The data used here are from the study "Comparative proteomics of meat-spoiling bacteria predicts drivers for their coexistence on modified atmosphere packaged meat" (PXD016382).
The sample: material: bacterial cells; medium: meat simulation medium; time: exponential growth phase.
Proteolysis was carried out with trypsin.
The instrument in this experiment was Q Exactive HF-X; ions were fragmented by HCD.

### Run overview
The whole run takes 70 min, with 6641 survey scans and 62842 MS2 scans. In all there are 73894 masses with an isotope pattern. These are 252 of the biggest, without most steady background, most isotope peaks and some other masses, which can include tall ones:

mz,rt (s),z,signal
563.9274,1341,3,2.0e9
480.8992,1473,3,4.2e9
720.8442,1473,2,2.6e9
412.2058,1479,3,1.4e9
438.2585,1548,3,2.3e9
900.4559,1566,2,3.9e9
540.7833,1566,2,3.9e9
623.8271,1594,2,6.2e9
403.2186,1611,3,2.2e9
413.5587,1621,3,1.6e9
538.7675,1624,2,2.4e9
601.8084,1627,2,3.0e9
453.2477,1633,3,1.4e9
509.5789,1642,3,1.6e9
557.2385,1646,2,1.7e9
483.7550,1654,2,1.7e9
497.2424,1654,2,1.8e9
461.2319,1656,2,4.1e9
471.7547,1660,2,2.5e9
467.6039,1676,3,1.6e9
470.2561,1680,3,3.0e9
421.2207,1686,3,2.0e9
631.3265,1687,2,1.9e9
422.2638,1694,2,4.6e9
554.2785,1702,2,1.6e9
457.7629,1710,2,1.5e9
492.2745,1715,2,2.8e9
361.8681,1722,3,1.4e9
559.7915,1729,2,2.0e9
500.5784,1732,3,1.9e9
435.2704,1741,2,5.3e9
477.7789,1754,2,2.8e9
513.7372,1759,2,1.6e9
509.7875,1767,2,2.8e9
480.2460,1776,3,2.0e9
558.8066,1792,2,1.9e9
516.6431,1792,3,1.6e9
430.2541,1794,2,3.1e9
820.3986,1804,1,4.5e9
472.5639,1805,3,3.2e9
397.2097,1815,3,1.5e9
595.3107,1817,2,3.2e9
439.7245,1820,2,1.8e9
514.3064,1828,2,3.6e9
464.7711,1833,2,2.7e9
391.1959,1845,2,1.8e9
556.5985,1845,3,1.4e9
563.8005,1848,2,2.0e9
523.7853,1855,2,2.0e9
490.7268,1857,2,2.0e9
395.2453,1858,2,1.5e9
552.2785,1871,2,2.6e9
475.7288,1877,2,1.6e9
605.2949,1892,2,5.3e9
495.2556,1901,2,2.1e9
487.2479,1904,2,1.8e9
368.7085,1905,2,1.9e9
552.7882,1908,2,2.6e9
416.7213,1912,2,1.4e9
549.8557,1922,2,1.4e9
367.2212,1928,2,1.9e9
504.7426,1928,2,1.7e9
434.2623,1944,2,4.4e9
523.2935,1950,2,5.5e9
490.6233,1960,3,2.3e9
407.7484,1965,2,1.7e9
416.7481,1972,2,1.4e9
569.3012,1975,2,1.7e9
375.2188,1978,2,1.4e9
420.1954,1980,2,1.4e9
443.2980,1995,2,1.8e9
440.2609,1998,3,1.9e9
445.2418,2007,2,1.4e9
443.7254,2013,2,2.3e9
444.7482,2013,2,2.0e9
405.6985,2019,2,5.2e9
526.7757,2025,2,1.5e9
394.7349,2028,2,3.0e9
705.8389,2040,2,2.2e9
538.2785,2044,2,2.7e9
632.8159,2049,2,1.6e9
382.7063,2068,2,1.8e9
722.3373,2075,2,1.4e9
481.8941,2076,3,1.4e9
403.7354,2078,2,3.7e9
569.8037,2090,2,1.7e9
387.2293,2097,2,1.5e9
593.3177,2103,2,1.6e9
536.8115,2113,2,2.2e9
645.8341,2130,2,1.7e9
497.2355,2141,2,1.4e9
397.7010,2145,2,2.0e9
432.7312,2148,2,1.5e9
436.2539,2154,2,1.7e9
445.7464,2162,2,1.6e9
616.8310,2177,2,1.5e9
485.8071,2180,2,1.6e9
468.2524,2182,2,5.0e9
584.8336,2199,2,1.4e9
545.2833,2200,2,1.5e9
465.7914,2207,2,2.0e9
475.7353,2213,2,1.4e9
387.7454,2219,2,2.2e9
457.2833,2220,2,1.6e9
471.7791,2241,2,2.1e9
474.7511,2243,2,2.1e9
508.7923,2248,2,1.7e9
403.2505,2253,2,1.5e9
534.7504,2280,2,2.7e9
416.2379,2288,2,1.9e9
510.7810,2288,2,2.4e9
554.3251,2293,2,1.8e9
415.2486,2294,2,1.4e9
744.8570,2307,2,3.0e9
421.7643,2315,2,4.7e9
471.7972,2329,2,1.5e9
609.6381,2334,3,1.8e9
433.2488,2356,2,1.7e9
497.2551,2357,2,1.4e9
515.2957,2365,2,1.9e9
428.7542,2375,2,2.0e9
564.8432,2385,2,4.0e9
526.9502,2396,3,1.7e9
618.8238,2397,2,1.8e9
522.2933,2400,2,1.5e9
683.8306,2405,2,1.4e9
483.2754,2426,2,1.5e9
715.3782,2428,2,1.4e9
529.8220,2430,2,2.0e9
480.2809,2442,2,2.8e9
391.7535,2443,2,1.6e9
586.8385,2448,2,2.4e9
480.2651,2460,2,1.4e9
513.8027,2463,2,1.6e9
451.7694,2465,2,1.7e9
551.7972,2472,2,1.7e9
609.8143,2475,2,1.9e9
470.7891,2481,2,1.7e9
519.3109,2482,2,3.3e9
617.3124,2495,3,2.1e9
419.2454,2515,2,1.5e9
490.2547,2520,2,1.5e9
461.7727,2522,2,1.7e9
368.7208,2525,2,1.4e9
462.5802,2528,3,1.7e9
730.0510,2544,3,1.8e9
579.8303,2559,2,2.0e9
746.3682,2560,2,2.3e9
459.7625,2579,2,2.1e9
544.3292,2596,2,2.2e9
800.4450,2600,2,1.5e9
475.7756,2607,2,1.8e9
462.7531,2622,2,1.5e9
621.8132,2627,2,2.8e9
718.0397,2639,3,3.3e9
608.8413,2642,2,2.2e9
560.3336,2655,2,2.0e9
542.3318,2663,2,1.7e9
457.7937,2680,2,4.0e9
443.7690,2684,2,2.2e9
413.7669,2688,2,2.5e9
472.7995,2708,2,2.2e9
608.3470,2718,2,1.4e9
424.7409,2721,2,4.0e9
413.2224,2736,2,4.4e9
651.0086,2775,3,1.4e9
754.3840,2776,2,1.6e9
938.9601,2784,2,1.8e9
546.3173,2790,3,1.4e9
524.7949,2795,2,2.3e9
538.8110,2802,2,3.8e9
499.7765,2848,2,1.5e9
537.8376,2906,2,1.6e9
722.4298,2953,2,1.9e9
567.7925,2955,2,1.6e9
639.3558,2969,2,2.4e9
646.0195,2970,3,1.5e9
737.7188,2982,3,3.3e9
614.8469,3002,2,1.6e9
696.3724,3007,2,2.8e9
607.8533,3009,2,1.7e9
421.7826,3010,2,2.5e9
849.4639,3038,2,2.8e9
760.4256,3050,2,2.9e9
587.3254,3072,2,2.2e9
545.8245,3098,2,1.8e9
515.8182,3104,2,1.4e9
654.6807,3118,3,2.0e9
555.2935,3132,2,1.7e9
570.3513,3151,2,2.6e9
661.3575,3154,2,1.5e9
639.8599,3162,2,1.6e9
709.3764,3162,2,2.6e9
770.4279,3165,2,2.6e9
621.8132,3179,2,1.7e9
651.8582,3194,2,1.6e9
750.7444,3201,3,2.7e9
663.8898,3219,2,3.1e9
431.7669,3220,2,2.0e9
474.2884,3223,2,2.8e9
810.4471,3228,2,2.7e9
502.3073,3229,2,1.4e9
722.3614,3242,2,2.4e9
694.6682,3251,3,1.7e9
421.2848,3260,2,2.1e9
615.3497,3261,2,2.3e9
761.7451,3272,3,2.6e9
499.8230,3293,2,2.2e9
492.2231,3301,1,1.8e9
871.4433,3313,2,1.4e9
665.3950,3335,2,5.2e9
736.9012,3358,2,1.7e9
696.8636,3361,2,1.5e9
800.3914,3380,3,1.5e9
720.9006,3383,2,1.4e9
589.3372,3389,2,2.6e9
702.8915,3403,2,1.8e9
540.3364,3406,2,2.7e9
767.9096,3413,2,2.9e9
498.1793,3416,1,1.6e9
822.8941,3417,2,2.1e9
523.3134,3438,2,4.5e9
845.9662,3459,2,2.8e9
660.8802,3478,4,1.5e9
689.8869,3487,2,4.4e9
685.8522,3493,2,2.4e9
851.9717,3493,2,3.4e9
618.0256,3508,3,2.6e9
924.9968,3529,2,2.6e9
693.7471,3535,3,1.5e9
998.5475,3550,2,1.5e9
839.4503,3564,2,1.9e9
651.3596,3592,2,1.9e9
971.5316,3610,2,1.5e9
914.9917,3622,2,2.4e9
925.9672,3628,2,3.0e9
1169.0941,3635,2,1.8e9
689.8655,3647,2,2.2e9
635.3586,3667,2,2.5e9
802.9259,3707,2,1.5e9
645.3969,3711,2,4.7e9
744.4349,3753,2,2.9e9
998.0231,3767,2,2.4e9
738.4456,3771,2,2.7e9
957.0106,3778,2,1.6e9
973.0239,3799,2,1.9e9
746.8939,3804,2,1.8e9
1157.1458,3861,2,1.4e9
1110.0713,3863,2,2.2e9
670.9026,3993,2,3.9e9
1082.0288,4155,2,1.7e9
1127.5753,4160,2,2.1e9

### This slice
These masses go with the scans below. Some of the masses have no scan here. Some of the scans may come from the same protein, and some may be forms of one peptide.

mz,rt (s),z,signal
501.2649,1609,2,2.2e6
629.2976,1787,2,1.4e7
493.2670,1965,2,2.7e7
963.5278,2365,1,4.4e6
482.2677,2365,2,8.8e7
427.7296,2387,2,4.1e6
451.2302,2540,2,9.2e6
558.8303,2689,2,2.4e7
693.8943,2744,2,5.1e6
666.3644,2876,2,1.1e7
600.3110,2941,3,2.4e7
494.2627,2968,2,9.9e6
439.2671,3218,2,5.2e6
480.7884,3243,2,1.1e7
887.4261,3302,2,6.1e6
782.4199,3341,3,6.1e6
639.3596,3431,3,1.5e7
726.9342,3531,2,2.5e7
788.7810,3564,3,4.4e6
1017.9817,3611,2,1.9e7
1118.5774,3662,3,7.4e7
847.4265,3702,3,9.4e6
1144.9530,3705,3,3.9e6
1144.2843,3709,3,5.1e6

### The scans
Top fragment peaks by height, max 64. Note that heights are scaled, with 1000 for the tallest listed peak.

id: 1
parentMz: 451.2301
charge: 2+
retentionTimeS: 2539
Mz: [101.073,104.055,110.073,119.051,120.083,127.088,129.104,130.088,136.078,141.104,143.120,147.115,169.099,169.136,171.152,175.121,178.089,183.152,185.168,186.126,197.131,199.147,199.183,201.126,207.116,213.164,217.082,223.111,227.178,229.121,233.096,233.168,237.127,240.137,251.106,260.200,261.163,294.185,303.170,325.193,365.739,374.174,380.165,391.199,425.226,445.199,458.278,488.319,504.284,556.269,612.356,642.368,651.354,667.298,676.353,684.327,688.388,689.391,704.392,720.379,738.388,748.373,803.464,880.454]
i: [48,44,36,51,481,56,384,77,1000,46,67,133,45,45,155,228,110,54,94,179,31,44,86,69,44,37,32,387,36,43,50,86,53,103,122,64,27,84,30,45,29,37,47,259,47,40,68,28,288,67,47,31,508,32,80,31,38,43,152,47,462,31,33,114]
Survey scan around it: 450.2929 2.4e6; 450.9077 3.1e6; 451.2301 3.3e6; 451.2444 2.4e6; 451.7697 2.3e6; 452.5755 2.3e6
Top candidate: YSFLSER (high); else YSFISER (very low)
Mass alone cannot separate the I and L versions.
From: Bifunctional lysylphosphatidylglycerol flippase/synthetase MprF (mprF, A0AAW9K4I0)
Peak labels (top candidate): y1 = 175.12, y3 = 391.20, y4 = 504.28, y5 = 651.35, y6 = 738.39, b2 = 251.11, y3-NH3 = 374.17, y6-H2O = 720.38, b2-H2O = 233.10, b3-H2O = 380.17, a2 = 223.11, internal-LS = 201.13, internal-FL-CO = 233.17, internal-FL = 261.16, imm F = 120.08, imm Y = 136.08

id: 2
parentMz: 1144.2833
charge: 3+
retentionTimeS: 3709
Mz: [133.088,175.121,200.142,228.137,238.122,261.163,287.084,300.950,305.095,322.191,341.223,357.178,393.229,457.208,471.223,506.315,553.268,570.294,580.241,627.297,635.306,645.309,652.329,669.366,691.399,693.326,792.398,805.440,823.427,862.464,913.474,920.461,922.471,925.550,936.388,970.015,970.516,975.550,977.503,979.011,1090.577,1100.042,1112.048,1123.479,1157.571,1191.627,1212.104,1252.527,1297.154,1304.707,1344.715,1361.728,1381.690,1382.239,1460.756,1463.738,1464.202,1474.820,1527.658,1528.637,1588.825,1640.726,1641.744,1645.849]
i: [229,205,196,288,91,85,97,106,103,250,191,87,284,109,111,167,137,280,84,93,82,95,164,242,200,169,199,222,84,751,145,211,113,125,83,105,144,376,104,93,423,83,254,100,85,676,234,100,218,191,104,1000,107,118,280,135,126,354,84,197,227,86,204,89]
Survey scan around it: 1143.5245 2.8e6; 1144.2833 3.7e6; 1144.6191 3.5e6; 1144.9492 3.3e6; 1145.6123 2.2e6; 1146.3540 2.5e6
Top candidate: VNNELVPEHSEIVQGPTLLGLTDLGNGQLAFR (very high)
From: Mechanosensitive ion channel family protein (RAK27_06815, A0AAW9K0I7)
Peak labels: y1 = 175.12, y2 = 322.19, y3 = 393.23, y4 = 506.32, y6 = 691.40, y7 = 805.44, y8 = 862.46, y9 = 975.55, y10 = 1090.58, y11 = 1191.63, y12 = 1304.71, y13 = 1361.73, y14 = 1474.82, b4 = 457.21, b5 = 570.29, b6 = 669.37, b13 = 1460.76, b14 = 1588.83, b15 = 1645.85, b15++ = 823.43, b17++ = 922.47, b18++ = 979.01, y13-NH3 = 1344.72, b5-NH3 = 553.27, b17-H2O++ = 913.47, b18-H2O++ = 970.02, internal-VQ-CO = 200.14, internal-VQ = 228.14, internal-IVQ = 341.22, internal-NEL = 357.18, internal-NNEL = 471.22, internal-PEHSE = 580.24, internal-PEHSEI = 693.33, b18-H2O++ isotope = 970.52

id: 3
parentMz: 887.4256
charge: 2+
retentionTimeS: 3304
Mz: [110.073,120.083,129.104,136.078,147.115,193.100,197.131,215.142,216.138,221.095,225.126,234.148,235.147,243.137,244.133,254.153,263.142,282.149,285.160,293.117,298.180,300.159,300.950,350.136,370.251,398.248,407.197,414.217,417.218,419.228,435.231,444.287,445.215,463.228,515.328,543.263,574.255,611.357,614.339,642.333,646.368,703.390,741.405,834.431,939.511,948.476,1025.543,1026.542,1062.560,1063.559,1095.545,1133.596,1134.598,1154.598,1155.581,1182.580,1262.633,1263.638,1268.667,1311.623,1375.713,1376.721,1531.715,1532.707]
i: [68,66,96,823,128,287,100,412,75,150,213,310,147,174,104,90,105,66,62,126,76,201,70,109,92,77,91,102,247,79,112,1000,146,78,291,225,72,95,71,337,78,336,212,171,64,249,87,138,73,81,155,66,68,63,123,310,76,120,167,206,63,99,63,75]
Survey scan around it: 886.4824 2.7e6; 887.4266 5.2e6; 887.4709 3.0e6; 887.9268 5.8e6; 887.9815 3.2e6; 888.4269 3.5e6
Top candidate: ELGYESFNMGMAPLSK (very high)
From: Bifunctional lysylphosphatidylglycerol flippase/synthetase MprF (mprF, A0AAW9K4I0)
Peak labels: y1 = 147.12, y2 = 234.15, y4 = 444.29, y5 = 515.33, y6 = 646.37, y7 = 703.39, y8 = 834.43, y9 = 948.48, y10 = 1095.55, y11 = 1182.58, y12 = 1311.62, y14 = 1531.72, b2 = 243.14, b3 = 300.16, b4 = 463.23, y1-H2O = 129.10, y2-H2O = 216.14, b2-H2O = 225.13, b3-H2O = 282.15, b4-H2O = 445.22, b5-H2O = 574.26, a2 = 215.14, a4 = 435.23, internal-GY-CO = 193.10, internal-GY = 221.10, internal-YE = 293.12, internal-PLS = 298.18, internal-GYE = 350.14, imm F = 120.08, imm Y = 136.08, y14 isotope = 1532.71

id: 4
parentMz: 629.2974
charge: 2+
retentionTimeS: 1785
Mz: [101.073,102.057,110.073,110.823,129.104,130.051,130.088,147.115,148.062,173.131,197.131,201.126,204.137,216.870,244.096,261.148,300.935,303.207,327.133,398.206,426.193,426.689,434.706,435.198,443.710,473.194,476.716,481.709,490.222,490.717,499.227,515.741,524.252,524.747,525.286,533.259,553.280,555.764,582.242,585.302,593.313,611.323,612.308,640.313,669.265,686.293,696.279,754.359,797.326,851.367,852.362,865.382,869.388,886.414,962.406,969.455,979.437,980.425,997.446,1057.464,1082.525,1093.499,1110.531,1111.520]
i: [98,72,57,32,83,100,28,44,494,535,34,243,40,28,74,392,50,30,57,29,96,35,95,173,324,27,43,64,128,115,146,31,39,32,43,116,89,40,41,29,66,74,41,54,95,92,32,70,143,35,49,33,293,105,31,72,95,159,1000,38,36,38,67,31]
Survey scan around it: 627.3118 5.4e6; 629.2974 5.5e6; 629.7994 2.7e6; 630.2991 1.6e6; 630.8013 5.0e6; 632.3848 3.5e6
Top candidate: SLTNHSNDQIE (very high)
From: Bifunctional lysylphosphatidylglycerol flippase/synthetase MprF (mprF, A0AAW9K4I0)
Peak labels: y1 = 148.06, y2 = 261.15, y9 = 1057.46, b2 = 201.13, b5 = 553.28, b6 = 640.31, b7 = 754.36, b8 = 869.39, b8++ = 435.20, b9 = 997.45, b9++ = 499.23, b10 = 1110.53, b10++ = 555.76, y1-H2O = 130.05, b4-H2O = 398.21, b8-NH3 = 852.36, b8-H2O++ = 426.19, b9-H2O = 979.44, b9-NH3 = 980.43, b9-H2O++ = 490.22, b9-NH3++ = 490.72, b10-NH3 = 1093.50, a2 = 173.13, a5 = 525.29, a9 = 969.46, internal-DQ = 244.10, imm Q = 101.07, imm E = 102.06, imm H = 110.07

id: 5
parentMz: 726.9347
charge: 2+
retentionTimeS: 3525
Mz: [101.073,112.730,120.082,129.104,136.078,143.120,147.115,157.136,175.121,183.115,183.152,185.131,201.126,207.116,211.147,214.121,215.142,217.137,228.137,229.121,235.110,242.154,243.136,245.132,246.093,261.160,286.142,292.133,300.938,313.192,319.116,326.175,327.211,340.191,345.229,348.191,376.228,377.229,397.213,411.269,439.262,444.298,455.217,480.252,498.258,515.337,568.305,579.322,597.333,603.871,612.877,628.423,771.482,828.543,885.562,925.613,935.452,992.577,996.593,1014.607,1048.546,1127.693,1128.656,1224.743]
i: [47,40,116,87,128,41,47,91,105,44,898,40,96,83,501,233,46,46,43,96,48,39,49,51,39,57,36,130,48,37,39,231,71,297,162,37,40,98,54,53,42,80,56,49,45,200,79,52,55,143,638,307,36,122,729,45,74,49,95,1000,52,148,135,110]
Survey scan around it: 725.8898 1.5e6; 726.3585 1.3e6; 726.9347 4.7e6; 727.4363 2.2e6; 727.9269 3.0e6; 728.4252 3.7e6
Top candidate: LDPIEGTVIAVGLR (very high)
From: Mechanosensitive ion channel family protein (RAK27_06815, A0AAW9K0I7)
Peak labels: y1 = 175.12, y3 = 345.23, y4 = 444.30, y5 = 515.34, y6 = 628.42, y8 = 828.54, y9 = 885.56, y10 = 1014.61, y11 = 1127.69, y12 = 1224.74, y12++ = 612.88, b2 = 229.12, b3 = 326.18, b4 = 439.26, b5 = 568.31, y10-H2O = 996.59, y12-H2O++ = 603.87, a2 = 201.13, a4 = 411.27, internal-IA-CO = 157.14, internal-PI-CO = 183.15, internal-IA = 185.13, internal-PI = 211.15, internal-IE-CO = 215.14, internal-AVG = 228.14, internal-IE = 243.14, internal-PIE = 340.19, internal-PIEG = 397.21, internal-DPIE = 455.22, internal-PIEGTV = 597.33

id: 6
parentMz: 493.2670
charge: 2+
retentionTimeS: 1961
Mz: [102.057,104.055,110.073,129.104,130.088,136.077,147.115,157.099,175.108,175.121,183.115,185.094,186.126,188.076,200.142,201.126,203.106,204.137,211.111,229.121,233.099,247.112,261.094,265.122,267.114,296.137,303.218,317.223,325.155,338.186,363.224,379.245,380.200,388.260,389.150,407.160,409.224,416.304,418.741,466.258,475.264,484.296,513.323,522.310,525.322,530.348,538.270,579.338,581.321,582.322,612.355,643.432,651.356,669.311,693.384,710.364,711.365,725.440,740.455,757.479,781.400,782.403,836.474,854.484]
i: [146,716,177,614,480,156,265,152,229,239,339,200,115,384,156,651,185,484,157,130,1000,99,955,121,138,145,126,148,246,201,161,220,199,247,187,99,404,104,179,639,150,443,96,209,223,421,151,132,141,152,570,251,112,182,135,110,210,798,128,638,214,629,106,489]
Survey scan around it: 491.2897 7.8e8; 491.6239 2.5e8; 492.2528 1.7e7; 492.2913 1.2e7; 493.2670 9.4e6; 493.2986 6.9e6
Top candidate: MELSHAIGK (very high)
From: YlxQ-related RNA-binding protein (RAK27_05615, A0AAW9K422)
Peak labels: y1 = 147.12, y2 = 204.14, y3 = 317.22, y4 = 388.26, y5 = 525.32, y6 = 612.36, y7 = 725.44, y7++ = 363.22, y8 = 854.48, b2 = 261.09, b6 = 669.31, b7 = 782.40, y1-H2O = 129.10, y1-NH3 = 130.09, y2-H2O = 186.13, y8-H2O = 836.47, y8-H2O++ = 418.74, a2 = 233.10, internal-SHA = 296.14, internal-LSH = 338.19, internal-LSHA = 409.22, imm E = 102.06, imm M = 104.06, imm H = 110.07
Likely interfering peptide: EVNLNIKR (2+), giving y1 = 175.12, b2 = 229.12, y2 = 303.22, y3 = 416.30, y4 = 530.35, y5 = 643.43, y6 = 757.48

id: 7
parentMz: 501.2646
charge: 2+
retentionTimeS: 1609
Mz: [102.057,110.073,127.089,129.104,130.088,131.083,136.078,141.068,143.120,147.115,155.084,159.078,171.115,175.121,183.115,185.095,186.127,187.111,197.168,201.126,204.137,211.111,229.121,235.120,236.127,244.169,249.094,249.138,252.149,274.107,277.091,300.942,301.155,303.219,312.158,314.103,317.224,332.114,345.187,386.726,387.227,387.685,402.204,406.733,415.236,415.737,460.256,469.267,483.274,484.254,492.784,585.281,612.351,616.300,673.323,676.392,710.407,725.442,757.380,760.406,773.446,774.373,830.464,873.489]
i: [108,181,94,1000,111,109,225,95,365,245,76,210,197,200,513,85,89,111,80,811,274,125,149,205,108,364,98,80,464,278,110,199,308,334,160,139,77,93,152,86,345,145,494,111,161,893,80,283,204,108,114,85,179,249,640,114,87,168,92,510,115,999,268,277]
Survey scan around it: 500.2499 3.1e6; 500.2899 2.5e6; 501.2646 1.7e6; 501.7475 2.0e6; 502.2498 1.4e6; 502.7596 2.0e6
Against scan 6, the neutral mass is about 16.00 Da heavier. Recurring here: scan 6's y1, y2, y3, y6 and y7. Shifted by that mass: that scan's b2 to 277.09.
Top candidate: M(ox)ELSHAIGK (high)
From: YlxQ-related RNA-binding protein (RAK27_05615, A0AAW9K422)
Peak labels: y1 = 147.12, y2 = 204.14, y3 = 317.22, y6 = 612.35, y7 = 725.44, b2 = 277.09, y1-H2O = 129.10, y1-NH3 = 130.09, y2-H2O = 186.13, y2-NH3 = 187.11, a2 = 249.09, prec-CH4SO++ = 469.27, imm E = 102.06, imm H = 110.07

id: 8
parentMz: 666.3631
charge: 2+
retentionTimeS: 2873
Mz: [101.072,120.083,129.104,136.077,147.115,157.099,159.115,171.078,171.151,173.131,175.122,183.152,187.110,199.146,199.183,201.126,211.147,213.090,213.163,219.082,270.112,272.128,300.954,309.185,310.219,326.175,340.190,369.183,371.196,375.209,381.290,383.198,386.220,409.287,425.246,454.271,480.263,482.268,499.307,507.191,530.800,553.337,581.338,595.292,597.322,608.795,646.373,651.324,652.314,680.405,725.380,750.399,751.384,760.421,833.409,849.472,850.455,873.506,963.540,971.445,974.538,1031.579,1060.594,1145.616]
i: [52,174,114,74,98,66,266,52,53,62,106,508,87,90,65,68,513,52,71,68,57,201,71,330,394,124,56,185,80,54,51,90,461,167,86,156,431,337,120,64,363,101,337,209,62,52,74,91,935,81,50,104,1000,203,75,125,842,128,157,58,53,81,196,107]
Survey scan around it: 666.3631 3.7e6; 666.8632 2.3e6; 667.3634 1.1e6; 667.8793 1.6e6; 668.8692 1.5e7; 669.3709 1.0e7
Top candidate: SVNGTLNFIPNR (very high)
From: Mechanosensitive ion channel family protein (RAK27_06815, A0AAW9K0I7)
Peak labels: y1 = 175.12, y3 = 386.22, y4 = 499.31, y5 = 646.37, y6 = 760.42, y7 = 873.51, y8 = 974.54, y9 = 1031.58, y10 = 1145.62, b2 = 187.11, a2 = 159.12, internal-LNF = 375.21, imm F = 120.08

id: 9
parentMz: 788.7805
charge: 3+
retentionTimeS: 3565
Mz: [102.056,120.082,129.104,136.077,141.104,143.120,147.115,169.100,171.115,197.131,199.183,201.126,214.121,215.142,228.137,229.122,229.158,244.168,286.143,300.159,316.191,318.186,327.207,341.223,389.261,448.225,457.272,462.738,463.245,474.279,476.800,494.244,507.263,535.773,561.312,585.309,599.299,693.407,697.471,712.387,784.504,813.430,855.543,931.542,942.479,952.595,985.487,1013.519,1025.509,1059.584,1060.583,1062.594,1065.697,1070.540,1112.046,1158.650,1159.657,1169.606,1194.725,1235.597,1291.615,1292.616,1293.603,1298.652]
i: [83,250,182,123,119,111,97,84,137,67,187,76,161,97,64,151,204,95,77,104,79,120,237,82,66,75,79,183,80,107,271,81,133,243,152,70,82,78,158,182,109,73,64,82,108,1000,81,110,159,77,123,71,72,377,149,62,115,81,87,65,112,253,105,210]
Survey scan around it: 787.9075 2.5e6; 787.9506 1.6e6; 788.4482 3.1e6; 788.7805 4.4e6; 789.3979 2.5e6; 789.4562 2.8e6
Top candidate: HYVQALTEAGVEIPASPLNILK picked at isotope +1 (very high)
From: Mechanosensitive ion channel family protein (RAK27_06815, A0AAW9K0I7)
Peak labels: y1 = 147.12, y4++ = 244.17, y6 = 697.47, y7 = 784.50, y8 = 855.54, y9 = 952.60, y9++ = 476.80, y11 = 1194.73, b5 = 599.30, b6 = 712.39, b7 = 813.43, b8 = 942.48, b9 = 1013.52, b9++ = 507.26, b10 = 1070.54, b10++ = 535.77, b11 = 1169.61, b11++ = 585.31, b12 = 1298.65, y1-H2O = 129.10, b8-H2O++ = 462.74, internal-PA-CO = 141.10, internal-PA = 169.10, internal-LT-H2O = 197.13, internal-VE-CO = 201.13, internal-LT = 215.14, internal-VQ = 228.14, internal-VE = 229.12, internal-GVE = 286.14, internal-LNI = 341.22, imm E = 102.06, imm Y = 136.08

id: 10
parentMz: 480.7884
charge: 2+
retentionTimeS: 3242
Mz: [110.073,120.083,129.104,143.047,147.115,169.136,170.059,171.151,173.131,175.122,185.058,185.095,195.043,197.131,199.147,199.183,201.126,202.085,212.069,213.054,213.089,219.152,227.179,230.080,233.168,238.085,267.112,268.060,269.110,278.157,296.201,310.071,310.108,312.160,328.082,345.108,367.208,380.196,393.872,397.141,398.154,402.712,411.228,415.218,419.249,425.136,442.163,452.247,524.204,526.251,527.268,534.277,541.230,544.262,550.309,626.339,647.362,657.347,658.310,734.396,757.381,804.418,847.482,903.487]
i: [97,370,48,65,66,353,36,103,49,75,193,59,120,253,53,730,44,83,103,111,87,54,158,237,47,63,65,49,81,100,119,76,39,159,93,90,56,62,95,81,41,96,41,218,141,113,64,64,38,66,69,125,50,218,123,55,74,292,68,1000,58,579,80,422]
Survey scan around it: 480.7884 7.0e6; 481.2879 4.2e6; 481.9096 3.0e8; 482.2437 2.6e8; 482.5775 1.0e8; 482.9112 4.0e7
Top candidate: LISIDLMR (very high)
From: Bifunctional lysylphosphatidylglycerol flippase/synthetase MprF (mprF, A0AAW9K4I0)
Peak labels: y1 = 175.12, y3 = 419.25, y4 = 534.28, y5 = 647.36, y6 = 734.40, y7 = 847.48, b2 = 227.18, b3-H2O = 296.20, a2 = 199.18

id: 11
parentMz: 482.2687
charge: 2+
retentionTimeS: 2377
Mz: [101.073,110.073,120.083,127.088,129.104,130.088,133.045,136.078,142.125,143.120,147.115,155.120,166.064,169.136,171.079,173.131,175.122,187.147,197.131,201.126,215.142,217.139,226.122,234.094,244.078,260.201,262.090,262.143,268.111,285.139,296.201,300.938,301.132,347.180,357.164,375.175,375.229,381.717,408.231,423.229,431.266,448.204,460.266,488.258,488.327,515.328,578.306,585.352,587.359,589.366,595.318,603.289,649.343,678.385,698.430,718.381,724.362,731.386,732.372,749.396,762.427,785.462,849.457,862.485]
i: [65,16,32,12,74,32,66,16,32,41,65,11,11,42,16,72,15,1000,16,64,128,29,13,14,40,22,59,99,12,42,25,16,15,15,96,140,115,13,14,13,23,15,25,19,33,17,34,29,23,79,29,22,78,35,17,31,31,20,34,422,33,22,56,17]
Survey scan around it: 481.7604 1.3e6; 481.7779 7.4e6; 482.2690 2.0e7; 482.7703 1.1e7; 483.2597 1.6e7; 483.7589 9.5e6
Top candidate: TIC(cam)TIIDK (very high)
From: YlxQ-related RNA-binding protein (RAK27_05615, A0AAW9K422)
Peak labels: y1 = 147.12, y2 = 262.14, y3 = 375.23, y5 = 589.37, y6 = 749.40, y7 = 862.49, b2 = 215.14, b3 = 375.18, y1-H2O = 129.10, y1-NH3 = 130.09, y6-H2O = 731.39, y6-NH3 = 732.37, y7-NH3++ = 423.23, b2-H2O = 197.13, b3-H2O = 357.16, a2 = 187.15, a3 = 347.18, internal-C(cam)T-CO = 234.09, internal-C(cam)T-H2O = 244.08, internal-C(cam)T = 262.09, internal-IC(cam)TI = 488.26, imm C(cam) = 133.05
Likely interfering peptide: LSIAM(ox)GNKI (2+), giving b2 = 201.13, y2 = 260.20, y4 = 431.27, y5 = 578.31, y6 = 649.34, y7 = 762.43, y8 = 849.46

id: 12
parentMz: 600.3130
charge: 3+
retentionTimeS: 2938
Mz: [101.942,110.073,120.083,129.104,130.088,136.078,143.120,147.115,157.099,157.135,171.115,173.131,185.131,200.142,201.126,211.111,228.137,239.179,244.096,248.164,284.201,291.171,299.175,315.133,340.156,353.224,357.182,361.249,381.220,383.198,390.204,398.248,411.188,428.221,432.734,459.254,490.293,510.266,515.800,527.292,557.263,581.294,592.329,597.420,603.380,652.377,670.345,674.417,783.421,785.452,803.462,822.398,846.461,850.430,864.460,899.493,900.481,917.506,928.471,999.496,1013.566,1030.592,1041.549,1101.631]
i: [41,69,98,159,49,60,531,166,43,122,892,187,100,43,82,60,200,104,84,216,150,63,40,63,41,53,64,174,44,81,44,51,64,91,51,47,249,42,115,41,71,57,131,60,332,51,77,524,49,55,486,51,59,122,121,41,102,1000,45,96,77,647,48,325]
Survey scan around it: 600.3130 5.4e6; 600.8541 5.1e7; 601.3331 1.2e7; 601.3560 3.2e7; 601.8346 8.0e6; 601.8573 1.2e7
Top candidate: VGEEGHVNLPDFTISGK (high)
From: Bifunctional lysylphosphatidylglycerol flippase/synthetase MprF (mprF, A0AAW9K4I0)
Peak labels: y1 = 147.12, y3 = 291.17, y6 = 652.38, y8 = 864.46, y8++ = 432.73, y16++ = 850.43, b2 = 157.10, y1-NH3 = 130.09, a2 = 129.10, imm H = 110.07, imm F = 120.08
Likely interfering peptide: VALNEALEITK (2+), giving b2 = 171.12, y2 = 248.16, b3 = 284.20, y3 = 361.25, b4 = 398.25, y4 = 490.29, b5 = 527.29, y5 = 603.38, y6 = 674.42, y7 = 803.46, y8 = 917.51, y9 = 1030.59, y10 = 1101.63

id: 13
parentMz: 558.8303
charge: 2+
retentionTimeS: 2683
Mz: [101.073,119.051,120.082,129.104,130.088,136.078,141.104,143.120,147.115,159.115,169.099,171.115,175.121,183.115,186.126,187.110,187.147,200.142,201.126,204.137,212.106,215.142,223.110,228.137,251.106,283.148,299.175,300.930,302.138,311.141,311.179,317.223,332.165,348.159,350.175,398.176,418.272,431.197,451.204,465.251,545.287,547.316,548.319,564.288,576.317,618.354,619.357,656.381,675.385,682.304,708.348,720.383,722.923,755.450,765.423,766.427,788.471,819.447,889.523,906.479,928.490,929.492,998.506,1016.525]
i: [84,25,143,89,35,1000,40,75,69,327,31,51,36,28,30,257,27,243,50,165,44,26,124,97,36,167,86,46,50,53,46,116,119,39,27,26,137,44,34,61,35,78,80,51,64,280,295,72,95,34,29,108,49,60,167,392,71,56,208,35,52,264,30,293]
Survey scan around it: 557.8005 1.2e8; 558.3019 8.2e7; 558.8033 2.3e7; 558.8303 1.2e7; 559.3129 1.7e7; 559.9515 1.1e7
Top candidate: NITIVSNLSR (high)
From: Mechanosensitive ion channel family protein (RAK27_06815, A0AAW9K0I7)
Peak labels: y1 = 175.12, y5 = 576.32, y6 = 675.39, y7 = 788.47, y8 = 889.52, b2 = 228.14, a2 = 200.14
Likely interfering peptide: VSYFAETIGK (2+), giving y1 = 147.12, b2 = 187.11, y2 = 204.14, y3 = 317.22, b3 = 350.18, y4 = 418.27, y5 = 547.32, y6 = 618.35, y7 = 765.42, y8 = 928.49

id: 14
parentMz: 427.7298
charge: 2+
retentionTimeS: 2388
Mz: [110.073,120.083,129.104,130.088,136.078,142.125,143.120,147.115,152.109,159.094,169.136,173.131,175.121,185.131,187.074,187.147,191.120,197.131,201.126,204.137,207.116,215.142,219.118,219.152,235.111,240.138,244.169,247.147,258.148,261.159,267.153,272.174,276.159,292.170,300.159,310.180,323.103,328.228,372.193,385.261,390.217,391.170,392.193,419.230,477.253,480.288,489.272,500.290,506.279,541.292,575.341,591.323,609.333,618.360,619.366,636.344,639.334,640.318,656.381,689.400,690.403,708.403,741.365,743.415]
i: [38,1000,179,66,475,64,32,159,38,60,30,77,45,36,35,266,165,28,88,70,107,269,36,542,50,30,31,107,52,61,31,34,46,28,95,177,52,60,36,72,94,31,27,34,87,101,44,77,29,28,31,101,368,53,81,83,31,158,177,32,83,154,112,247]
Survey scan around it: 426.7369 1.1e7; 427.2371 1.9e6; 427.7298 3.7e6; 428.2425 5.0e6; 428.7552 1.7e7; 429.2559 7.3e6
Top candidate: LTYSWGK (very high)
From: Bifunctional lysylphosphatidylglycerol flippase/synthetase MprF (mprF, A0AAW9K4I0)
Peak labels: y1 = 147.12, y2 = 204.14, y3 = 390.22, y4 = 477.25, y5 = 640.32, y6 = 741.37, b2 = 215.14, y1-H2O = 129.10, y1-NH3 = 130.09, b2-H2O = 197.13, a2 = 187.15, imm Y = 136.08, imm W = 159.09

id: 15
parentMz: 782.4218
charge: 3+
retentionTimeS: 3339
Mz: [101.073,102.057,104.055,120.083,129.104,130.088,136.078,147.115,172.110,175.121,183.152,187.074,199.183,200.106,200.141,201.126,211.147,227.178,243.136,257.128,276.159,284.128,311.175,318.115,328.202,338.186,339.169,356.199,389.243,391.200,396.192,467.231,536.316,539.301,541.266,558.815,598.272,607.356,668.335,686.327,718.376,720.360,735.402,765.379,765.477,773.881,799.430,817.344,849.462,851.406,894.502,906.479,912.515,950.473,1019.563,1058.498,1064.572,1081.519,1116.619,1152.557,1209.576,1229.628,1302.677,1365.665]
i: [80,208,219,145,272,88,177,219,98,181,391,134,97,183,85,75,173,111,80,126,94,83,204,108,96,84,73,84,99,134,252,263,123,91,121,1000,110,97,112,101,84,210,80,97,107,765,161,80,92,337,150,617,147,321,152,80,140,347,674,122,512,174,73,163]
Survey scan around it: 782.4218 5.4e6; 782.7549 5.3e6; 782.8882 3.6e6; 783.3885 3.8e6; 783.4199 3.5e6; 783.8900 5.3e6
Top candidate: EEADKLIIMGEPIGNQAFLEK (high)
From: Bifunctional lysylphosphatidylglycerol flippase/synthetase MprF (mprF, A0AAW9K4I0)
Peak labels: y1 = 147.12, y2 = 276.16, y3 = 389.24, y4 = 536.32, y5 = 607.36, y6 = 735.40, y7 = 849.46, y8 = 906.48, y9 = 1019.56, y10 = 1116.62, y10++ = 558.82, y12 = 1302.68, b7 = 799.43, b8 = 912.52, b11 = 1229.63, y1-H2O = 129.10, y1-NH3 = 130.09, y6-NH3 = 718.38, b6-H2O = 668.34, b8-H2O = 894.50, a1 = 102.06, internal-PI-CO = 183.15, internal-AD = 187.07, internal-LI-CO = 199.18, internal-PI = 211.15, internal-LI = 227.18, internal-LE = 243.14, internal-GEP = 284.13, internal-MGE = 318.12, imm Q = 101.07, imm M = 104.06, imm F = 120.08
Likely interfering peptide: QAGVGAMVMSEISER (2+), giving y1 = 175.12, b2 = 200.11, b3 = 257.13, b4 = 356.20, y3 = 391.20, y6 = 720.36, y7 = 851.41, y8 = 950.47, y9 = 1081.52, y10 = 1152.56, y11 = 1209.58, y13 = 1365.67

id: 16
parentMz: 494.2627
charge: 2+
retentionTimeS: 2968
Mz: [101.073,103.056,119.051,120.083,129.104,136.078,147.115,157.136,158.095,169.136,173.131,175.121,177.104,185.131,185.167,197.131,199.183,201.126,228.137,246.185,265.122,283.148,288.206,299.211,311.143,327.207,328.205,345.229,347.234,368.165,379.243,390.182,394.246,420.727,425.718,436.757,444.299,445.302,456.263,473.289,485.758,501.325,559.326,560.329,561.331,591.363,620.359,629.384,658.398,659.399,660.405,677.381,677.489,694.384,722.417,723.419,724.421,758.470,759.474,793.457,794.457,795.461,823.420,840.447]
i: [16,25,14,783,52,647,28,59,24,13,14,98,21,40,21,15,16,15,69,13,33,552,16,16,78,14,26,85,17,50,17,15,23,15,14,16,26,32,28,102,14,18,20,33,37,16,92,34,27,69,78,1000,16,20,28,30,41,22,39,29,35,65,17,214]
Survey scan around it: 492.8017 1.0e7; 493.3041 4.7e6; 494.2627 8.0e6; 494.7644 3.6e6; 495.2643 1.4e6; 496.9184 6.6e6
Top candidate: FYGFQGLR (very high)
From: Bifunctional lysylphosphatidylglycerol flippase/synthetase MprF (mprF, A0AAW9K4I0)
Peak labels: y1 = 175.12, y2 = 288.21, y3 = 345.23, y4 = 473.29, y5 = 620.36, y6 = 677.38, y7 = 840.45, y7++ = 420.73, b2 = 311.14, b3 = 368.17, y1-NH3 = 158.10, y3-NH3 = 328.21, y4-NH3 = 456.26, y7-NH3 = 823.42, a2 = 283.15, internal-GFQG = 390.18, imm Q = 101.07, imm F = 120.08, imm Y = 136.08
Likely interfering peptide: GGLVVDVGIR (2+), giving b3 = 228.14, b4 = 327.21, y4 = 444.30, y5 = 559.33, y6 = 658.40

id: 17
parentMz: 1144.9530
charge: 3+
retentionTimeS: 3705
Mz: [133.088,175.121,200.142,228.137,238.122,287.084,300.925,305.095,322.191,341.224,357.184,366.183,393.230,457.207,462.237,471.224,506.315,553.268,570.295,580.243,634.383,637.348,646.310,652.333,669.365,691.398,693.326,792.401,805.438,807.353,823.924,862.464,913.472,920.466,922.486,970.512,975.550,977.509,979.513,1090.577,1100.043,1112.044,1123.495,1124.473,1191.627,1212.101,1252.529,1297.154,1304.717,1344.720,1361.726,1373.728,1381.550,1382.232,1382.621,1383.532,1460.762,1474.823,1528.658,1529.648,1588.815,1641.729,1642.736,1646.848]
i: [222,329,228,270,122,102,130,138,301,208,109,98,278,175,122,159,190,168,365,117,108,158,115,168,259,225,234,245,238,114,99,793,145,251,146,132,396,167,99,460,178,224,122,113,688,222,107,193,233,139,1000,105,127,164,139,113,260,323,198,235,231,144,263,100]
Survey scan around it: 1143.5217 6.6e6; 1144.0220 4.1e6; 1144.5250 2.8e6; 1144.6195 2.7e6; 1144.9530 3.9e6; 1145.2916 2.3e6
Top candidate: VNNELVPEHSEIVQ(deam)GPTLLGLTDLGNGQLAFR picked at isotope +1 (moderate); else VNNELVPEHSEIVQGPTLLGLTDLGNGQLAFR picked at isotope +2 (very low)
The 1 Da shift has two readings: isotope or deamidation.
From: Mechanosensitive ion channel family protein (RAK27_06815, A0AAW9K0I7)
Peak labels (top candidate): y1 = 175.12, y2 = 322.19, y3 = 393.23, y4 = 506.32, y6 = 691.40, y7 = 805.44, y8 = 862.46, y9 = 975.55, y10 = 1090.58, y11 = 1191.63, y12 = 1304.72, y13 = 1361.73, y14 = 1474.82, y26++ = 1382.23, b4 = 457.21, b5 = 570.30, b6 = 669.37, b13 = 1460.76, b18++ = 979.51, y13-NH3 = 1344.72, y26-NH3++ = 1373.73, b5-NH3 = 553.27, b6-NH3 = 652.33, b18-H2O++ = 970.51, internal-NEL = 357.18, internal-NNEL = 471.22, internal-PEHSE = 580.24, internal-PEHSEI = 693.33

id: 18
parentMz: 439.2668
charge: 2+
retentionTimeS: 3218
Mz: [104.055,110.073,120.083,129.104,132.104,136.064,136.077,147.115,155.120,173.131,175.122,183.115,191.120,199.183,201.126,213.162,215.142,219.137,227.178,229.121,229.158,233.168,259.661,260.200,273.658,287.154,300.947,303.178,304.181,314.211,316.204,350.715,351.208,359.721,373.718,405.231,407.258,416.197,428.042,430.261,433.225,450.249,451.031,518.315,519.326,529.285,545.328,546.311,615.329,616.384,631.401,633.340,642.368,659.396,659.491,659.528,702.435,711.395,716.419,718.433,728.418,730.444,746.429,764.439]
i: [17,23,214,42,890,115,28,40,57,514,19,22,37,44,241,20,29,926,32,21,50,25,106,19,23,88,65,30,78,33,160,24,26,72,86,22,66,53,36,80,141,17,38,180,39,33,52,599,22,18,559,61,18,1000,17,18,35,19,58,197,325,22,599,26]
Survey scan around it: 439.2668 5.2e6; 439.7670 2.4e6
Top candidate: FRELLSI (very high)
From: YlxQ-related RNA-binding protein (RAK27_05615, A0AAW9K422)
Peak labels: y1 = 132.10, y2 = 219.14, b2 = 304.18, b3 = 433.23, b4 = 546.31, b4++ = 273.66, b5 = 659.40, b6 = 746.43, b6++ = 373.72, y2-H2O = 201.13, y3-H2O = 314.21, b2-NH3 = 287.15, b3-NH3 = 416.20, b4-NH3 = 529.29, b5-NH3 = 642.37, b6-H2O = 728.42, a3 = 405.23, a4 = 518.32, a5 = 631.40, a6 = 718.43, prec-H2O++ = 430.26, internal-LL-CO = 199.18, internal-LL = 227.18, imm F = 120.08

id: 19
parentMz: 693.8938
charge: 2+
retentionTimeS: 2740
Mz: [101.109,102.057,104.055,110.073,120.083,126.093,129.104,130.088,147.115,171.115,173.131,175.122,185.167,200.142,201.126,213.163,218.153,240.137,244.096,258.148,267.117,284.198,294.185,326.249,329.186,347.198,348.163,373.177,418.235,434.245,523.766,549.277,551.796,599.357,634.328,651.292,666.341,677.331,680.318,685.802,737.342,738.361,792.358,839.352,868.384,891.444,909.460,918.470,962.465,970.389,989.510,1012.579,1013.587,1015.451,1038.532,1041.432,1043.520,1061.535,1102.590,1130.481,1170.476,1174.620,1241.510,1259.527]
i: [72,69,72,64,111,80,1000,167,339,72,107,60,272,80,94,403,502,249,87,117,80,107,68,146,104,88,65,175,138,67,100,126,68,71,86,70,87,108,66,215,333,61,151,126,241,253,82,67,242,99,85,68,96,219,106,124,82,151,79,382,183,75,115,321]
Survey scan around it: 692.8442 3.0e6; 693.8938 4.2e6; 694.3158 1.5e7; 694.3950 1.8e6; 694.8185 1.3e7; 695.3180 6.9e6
Top candidate: LVIVAVDASENTR (very high)
From: YlxQ-related RNA-binding protein (RAK27_05615, A0AAW9K422)
Peak labels: y1 = 175.12, y6 = 677.33, y7 = 792.36, y9 = 962.47, y10 = 1061.54, y11 = 1174.62, b2 = 213.16, b3 = 326.25, y10-H2O = 1043.52, a2 = 185.17, imm E = 102.06
Likely interfering peptide: KEDFMGMMAEAK (2+), giving y1 = 147.12, y2 = 218.15, b2 = 258.15, y3 = 347.20, b3 = 373.18, y4 = 418.24, y5 = 549.28, b5 = 651.29, y6 = 680.32, y7 = 737.34, b7 = 839.35, y8 = 868.38, b8 = 970.39, y9 = 1015.45, b9 = 1041.43, y10 = 1130.48, b10 = 1170.48, b11 = 1241.51, y11 = 1259.53

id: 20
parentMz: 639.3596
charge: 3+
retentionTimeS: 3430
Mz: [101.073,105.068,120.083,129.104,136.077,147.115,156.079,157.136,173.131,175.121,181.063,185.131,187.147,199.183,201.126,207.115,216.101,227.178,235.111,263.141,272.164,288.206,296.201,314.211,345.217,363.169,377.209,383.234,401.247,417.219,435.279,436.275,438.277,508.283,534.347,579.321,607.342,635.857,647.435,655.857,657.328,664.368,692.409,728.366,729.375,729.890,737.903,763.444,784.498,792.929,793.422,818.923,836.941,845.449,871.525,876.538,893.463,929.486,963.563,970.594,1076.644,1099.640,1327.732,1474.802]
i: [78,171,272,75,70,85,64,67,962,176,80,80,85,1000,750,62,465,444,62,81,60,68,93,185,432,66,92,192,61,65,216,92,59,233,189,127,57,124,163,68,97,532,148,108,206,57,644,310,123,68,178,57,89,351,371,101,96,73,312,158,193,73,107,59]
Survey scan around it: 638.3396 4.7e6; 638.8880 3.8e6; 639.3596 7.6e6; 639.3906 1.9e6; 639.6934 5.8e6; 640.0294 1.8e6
Top candidate: LLSQFGGNEVSHLVFLR (very high)
From: Bifunctional lysylphosphatidylglycerol flippase/synthetase MprF (mprF, A0AAW9K4I0)
Peak labels: y1 = 175.12, y2 = 288.21, y3 = 435.28, y4 = 534.35, y5 = 647.44, y6 = 784.50, y7 = 871.53, y8 = 970.59, y9 = 1099.64, y10++ = 607.34, y11++ = 635.86, y12 = 1327.73, y12++ = 664.37, y13 = 1474.80, y13++ = 737.90, y15++ = 845.45, b2 = 227.18, b3 = 314.21, y12-NH3++ = 655.86, y14-H2O++ = 792.93, y14-NH3++ = 793.42, y15-NH3++ = 836.94, b3-H2O = 296.20, a2 = 199.18, internal-LS-CO = 173.13, internal-LS = 201.13, internal-SQ = 216.10, internal-SQF = 363.17, imm Q = 101.07, imm F = 120.08

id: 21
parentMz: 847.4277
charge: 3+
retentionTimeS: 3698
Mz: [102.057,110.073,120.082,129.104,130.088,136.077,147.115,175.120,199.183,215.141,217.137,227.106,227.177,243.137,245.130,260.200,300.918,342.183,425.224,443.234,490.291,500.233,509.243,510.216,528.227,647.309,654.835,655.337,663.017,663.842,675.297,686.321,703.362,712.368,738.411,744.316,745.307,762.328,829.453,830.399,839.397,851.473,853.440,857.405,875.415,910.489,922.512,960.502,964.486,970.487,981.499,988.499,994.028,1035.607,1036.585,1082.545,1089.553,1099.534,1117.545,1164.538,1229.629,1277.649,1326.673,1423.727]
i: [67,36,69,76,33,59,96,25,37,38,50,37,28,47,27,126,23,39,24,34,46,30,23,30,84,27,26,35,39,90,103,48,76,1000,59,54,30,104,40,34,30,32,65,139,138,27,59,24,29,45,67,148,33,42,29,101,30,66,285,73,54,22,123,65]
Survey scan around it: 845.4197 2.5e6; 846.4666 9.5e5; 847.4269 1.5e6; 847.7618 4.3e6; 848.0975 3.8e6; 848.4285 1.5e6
Top candidate: ENFHFSILEPPFTQDTFTELK (very high)
From: Bifunctional lysylphosphatidylglycerol flippase/synthetase MprF (mprF, A0AAW9K4I0)
Peak labels: y1 = 147.12, y2 = 260.20, y4 = 490.29, y6 = 738.41, y7 = 853.44, y8 = 981.50, y9 = 1082.55, y10 = 1229.63, y11 = 1326.67, y11++ = 663.84, y12 = 1423.73, y12++ = 712.37, b4 = 528.23, b5 = 675.30, b6 = 762.33, b7 = 875.42, b8 = 988.50, b9 = 1117.55, y1-H2O = 129.10, y1-NH3 = 130.09, y11-H2O++ = 654.84, y12-H2O++ = 703.36, b4-H2O = 510.22, b6-H2O = 744.32, b6-NH3 = 745.31, b7-H2O = 857.41, b8-H2O = 970.49, b9-H2O = 1099.53, a1 = 102.06, a4 = 500.23, a8 = 960.50, a9 = 1089.55, internal-IL-CO = 199.18, internal-LE-CO = 215.14, internal-PF-CO = 217.14, internal-EP = 227.11, internal-IL = 227.18, internal-LE = 243.14, internal-PF = 245.13, internal-PPF = 342.18, internal-PPFT = 443.23, internal-PPFTQD = 686.32, imm H = 110.07, imm F = 120.08, y11-H2O++ isotope = 655.34

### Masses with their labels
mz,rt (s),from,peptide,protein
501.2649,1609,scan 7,M(ox)ELSHAIGK,YlxQ-related RNA-binding protein (A0AAW9K422)
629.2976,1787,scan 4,SLTNHSNDQIE,mprF
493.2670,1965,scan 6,MELSHAIGK,YlxQ-related RNA-binding protein (A0AAW9K422)
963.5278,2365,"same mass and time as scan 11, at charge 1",TIC(cam)TIIDK,YlxQ-related RNA-binding protein (A0AAW9K422)
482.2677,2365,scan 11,TIC(cam)TIIDK,YlxQ-related RNA-binding protein (A0AAW9K422)
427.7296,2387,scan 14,LTYSWGK,mprF
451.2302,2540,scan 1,YSFLSER,mprF
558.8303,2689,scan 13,NITIVSNLSR,Mechanosensitive ion channel family protein (A0AAW9K0I7)
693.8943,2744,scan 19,LVIVAVDASENTR,YlxQ-related RNA-binding protein (A0AAW9K422)
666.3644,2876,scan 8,SVNGTLNFIPNR,Mechanosensitive ion channel family protein (A0AAW9K0I7)
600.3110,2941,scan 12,VGEEGHVNLPDFTISGK,mprF
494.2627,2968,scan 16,FYGFQGLR,mprF
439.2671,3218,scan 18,FRELLSI,YlxQ-related RNA-binding protein (A0AAW9K422)
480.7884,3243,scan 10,LISIDLMR,mprF
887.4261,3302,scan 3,ELGYESFNMGMAPLSK,mprF
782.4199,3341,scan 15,EEADKLIIMGEPIGNQAFLEK,mprF
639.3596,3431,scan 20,LLSQFGGNEVSHLVFLR,mprF
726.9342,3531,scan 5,LDPIEGTVIAVGLR,Mechanosensitive ion channel family protein (A0AAW9K0I7)
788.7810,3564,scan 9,HYVQALTEAGVEIPASPLNILK picked at isotope +1,Mechanosensitive ion channel family protein (A0AAW9K0I7)
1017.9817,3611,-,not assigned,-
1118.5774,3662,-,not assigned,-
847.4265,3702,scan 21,ENFHFSILEPPFTQDTFTELK,mprF
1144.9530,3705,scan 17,VNNELVPEHSEIVQ(deam)GPTLLGLTDLGNGQLAFR picked at isotope +1 (uncertain),Mechanosensitive ion channel family protein (A0AAW9K0I7)
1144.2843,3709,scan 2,VNNELVPEHSEIVQGPTLLGLTDLGNGQLAFR,Mechanosensitive ion channel family protein (A0AAW9K0I7)

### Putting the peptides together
- Scans 1, 3, 4, 10, 12, 14, 15, 16, 20 and 21: 10 peptides of Bifunctional lysylphosphatidylglycerol flippase/synthetase MprF (mprF, A0AAW9K4I0). These scans cover residues 440-446, 530-546, 567-587, 626-642, 657-677, 731-738, 762-777, 783-789, 801-808 and 847-857 of its 857 residues.
- Scans 2, 5, 8, 9, 13 and 17: 5 peptides of Mechanosensitive ion channel family protein (RAK27_06815, A0AAW9K0I7). These scans cover residues 161-174, 180-201, 228-259 and 279-300 of its 300 residues.
- Scans 6, 7, 11, 18 and 19: 4 peptides of YlxQ-related RNA-binding protein (RAK27_05615, A0AAW9K422). These scans cover residues 38-50, 71-79, 82-89 and 95-101 of its 101 residues.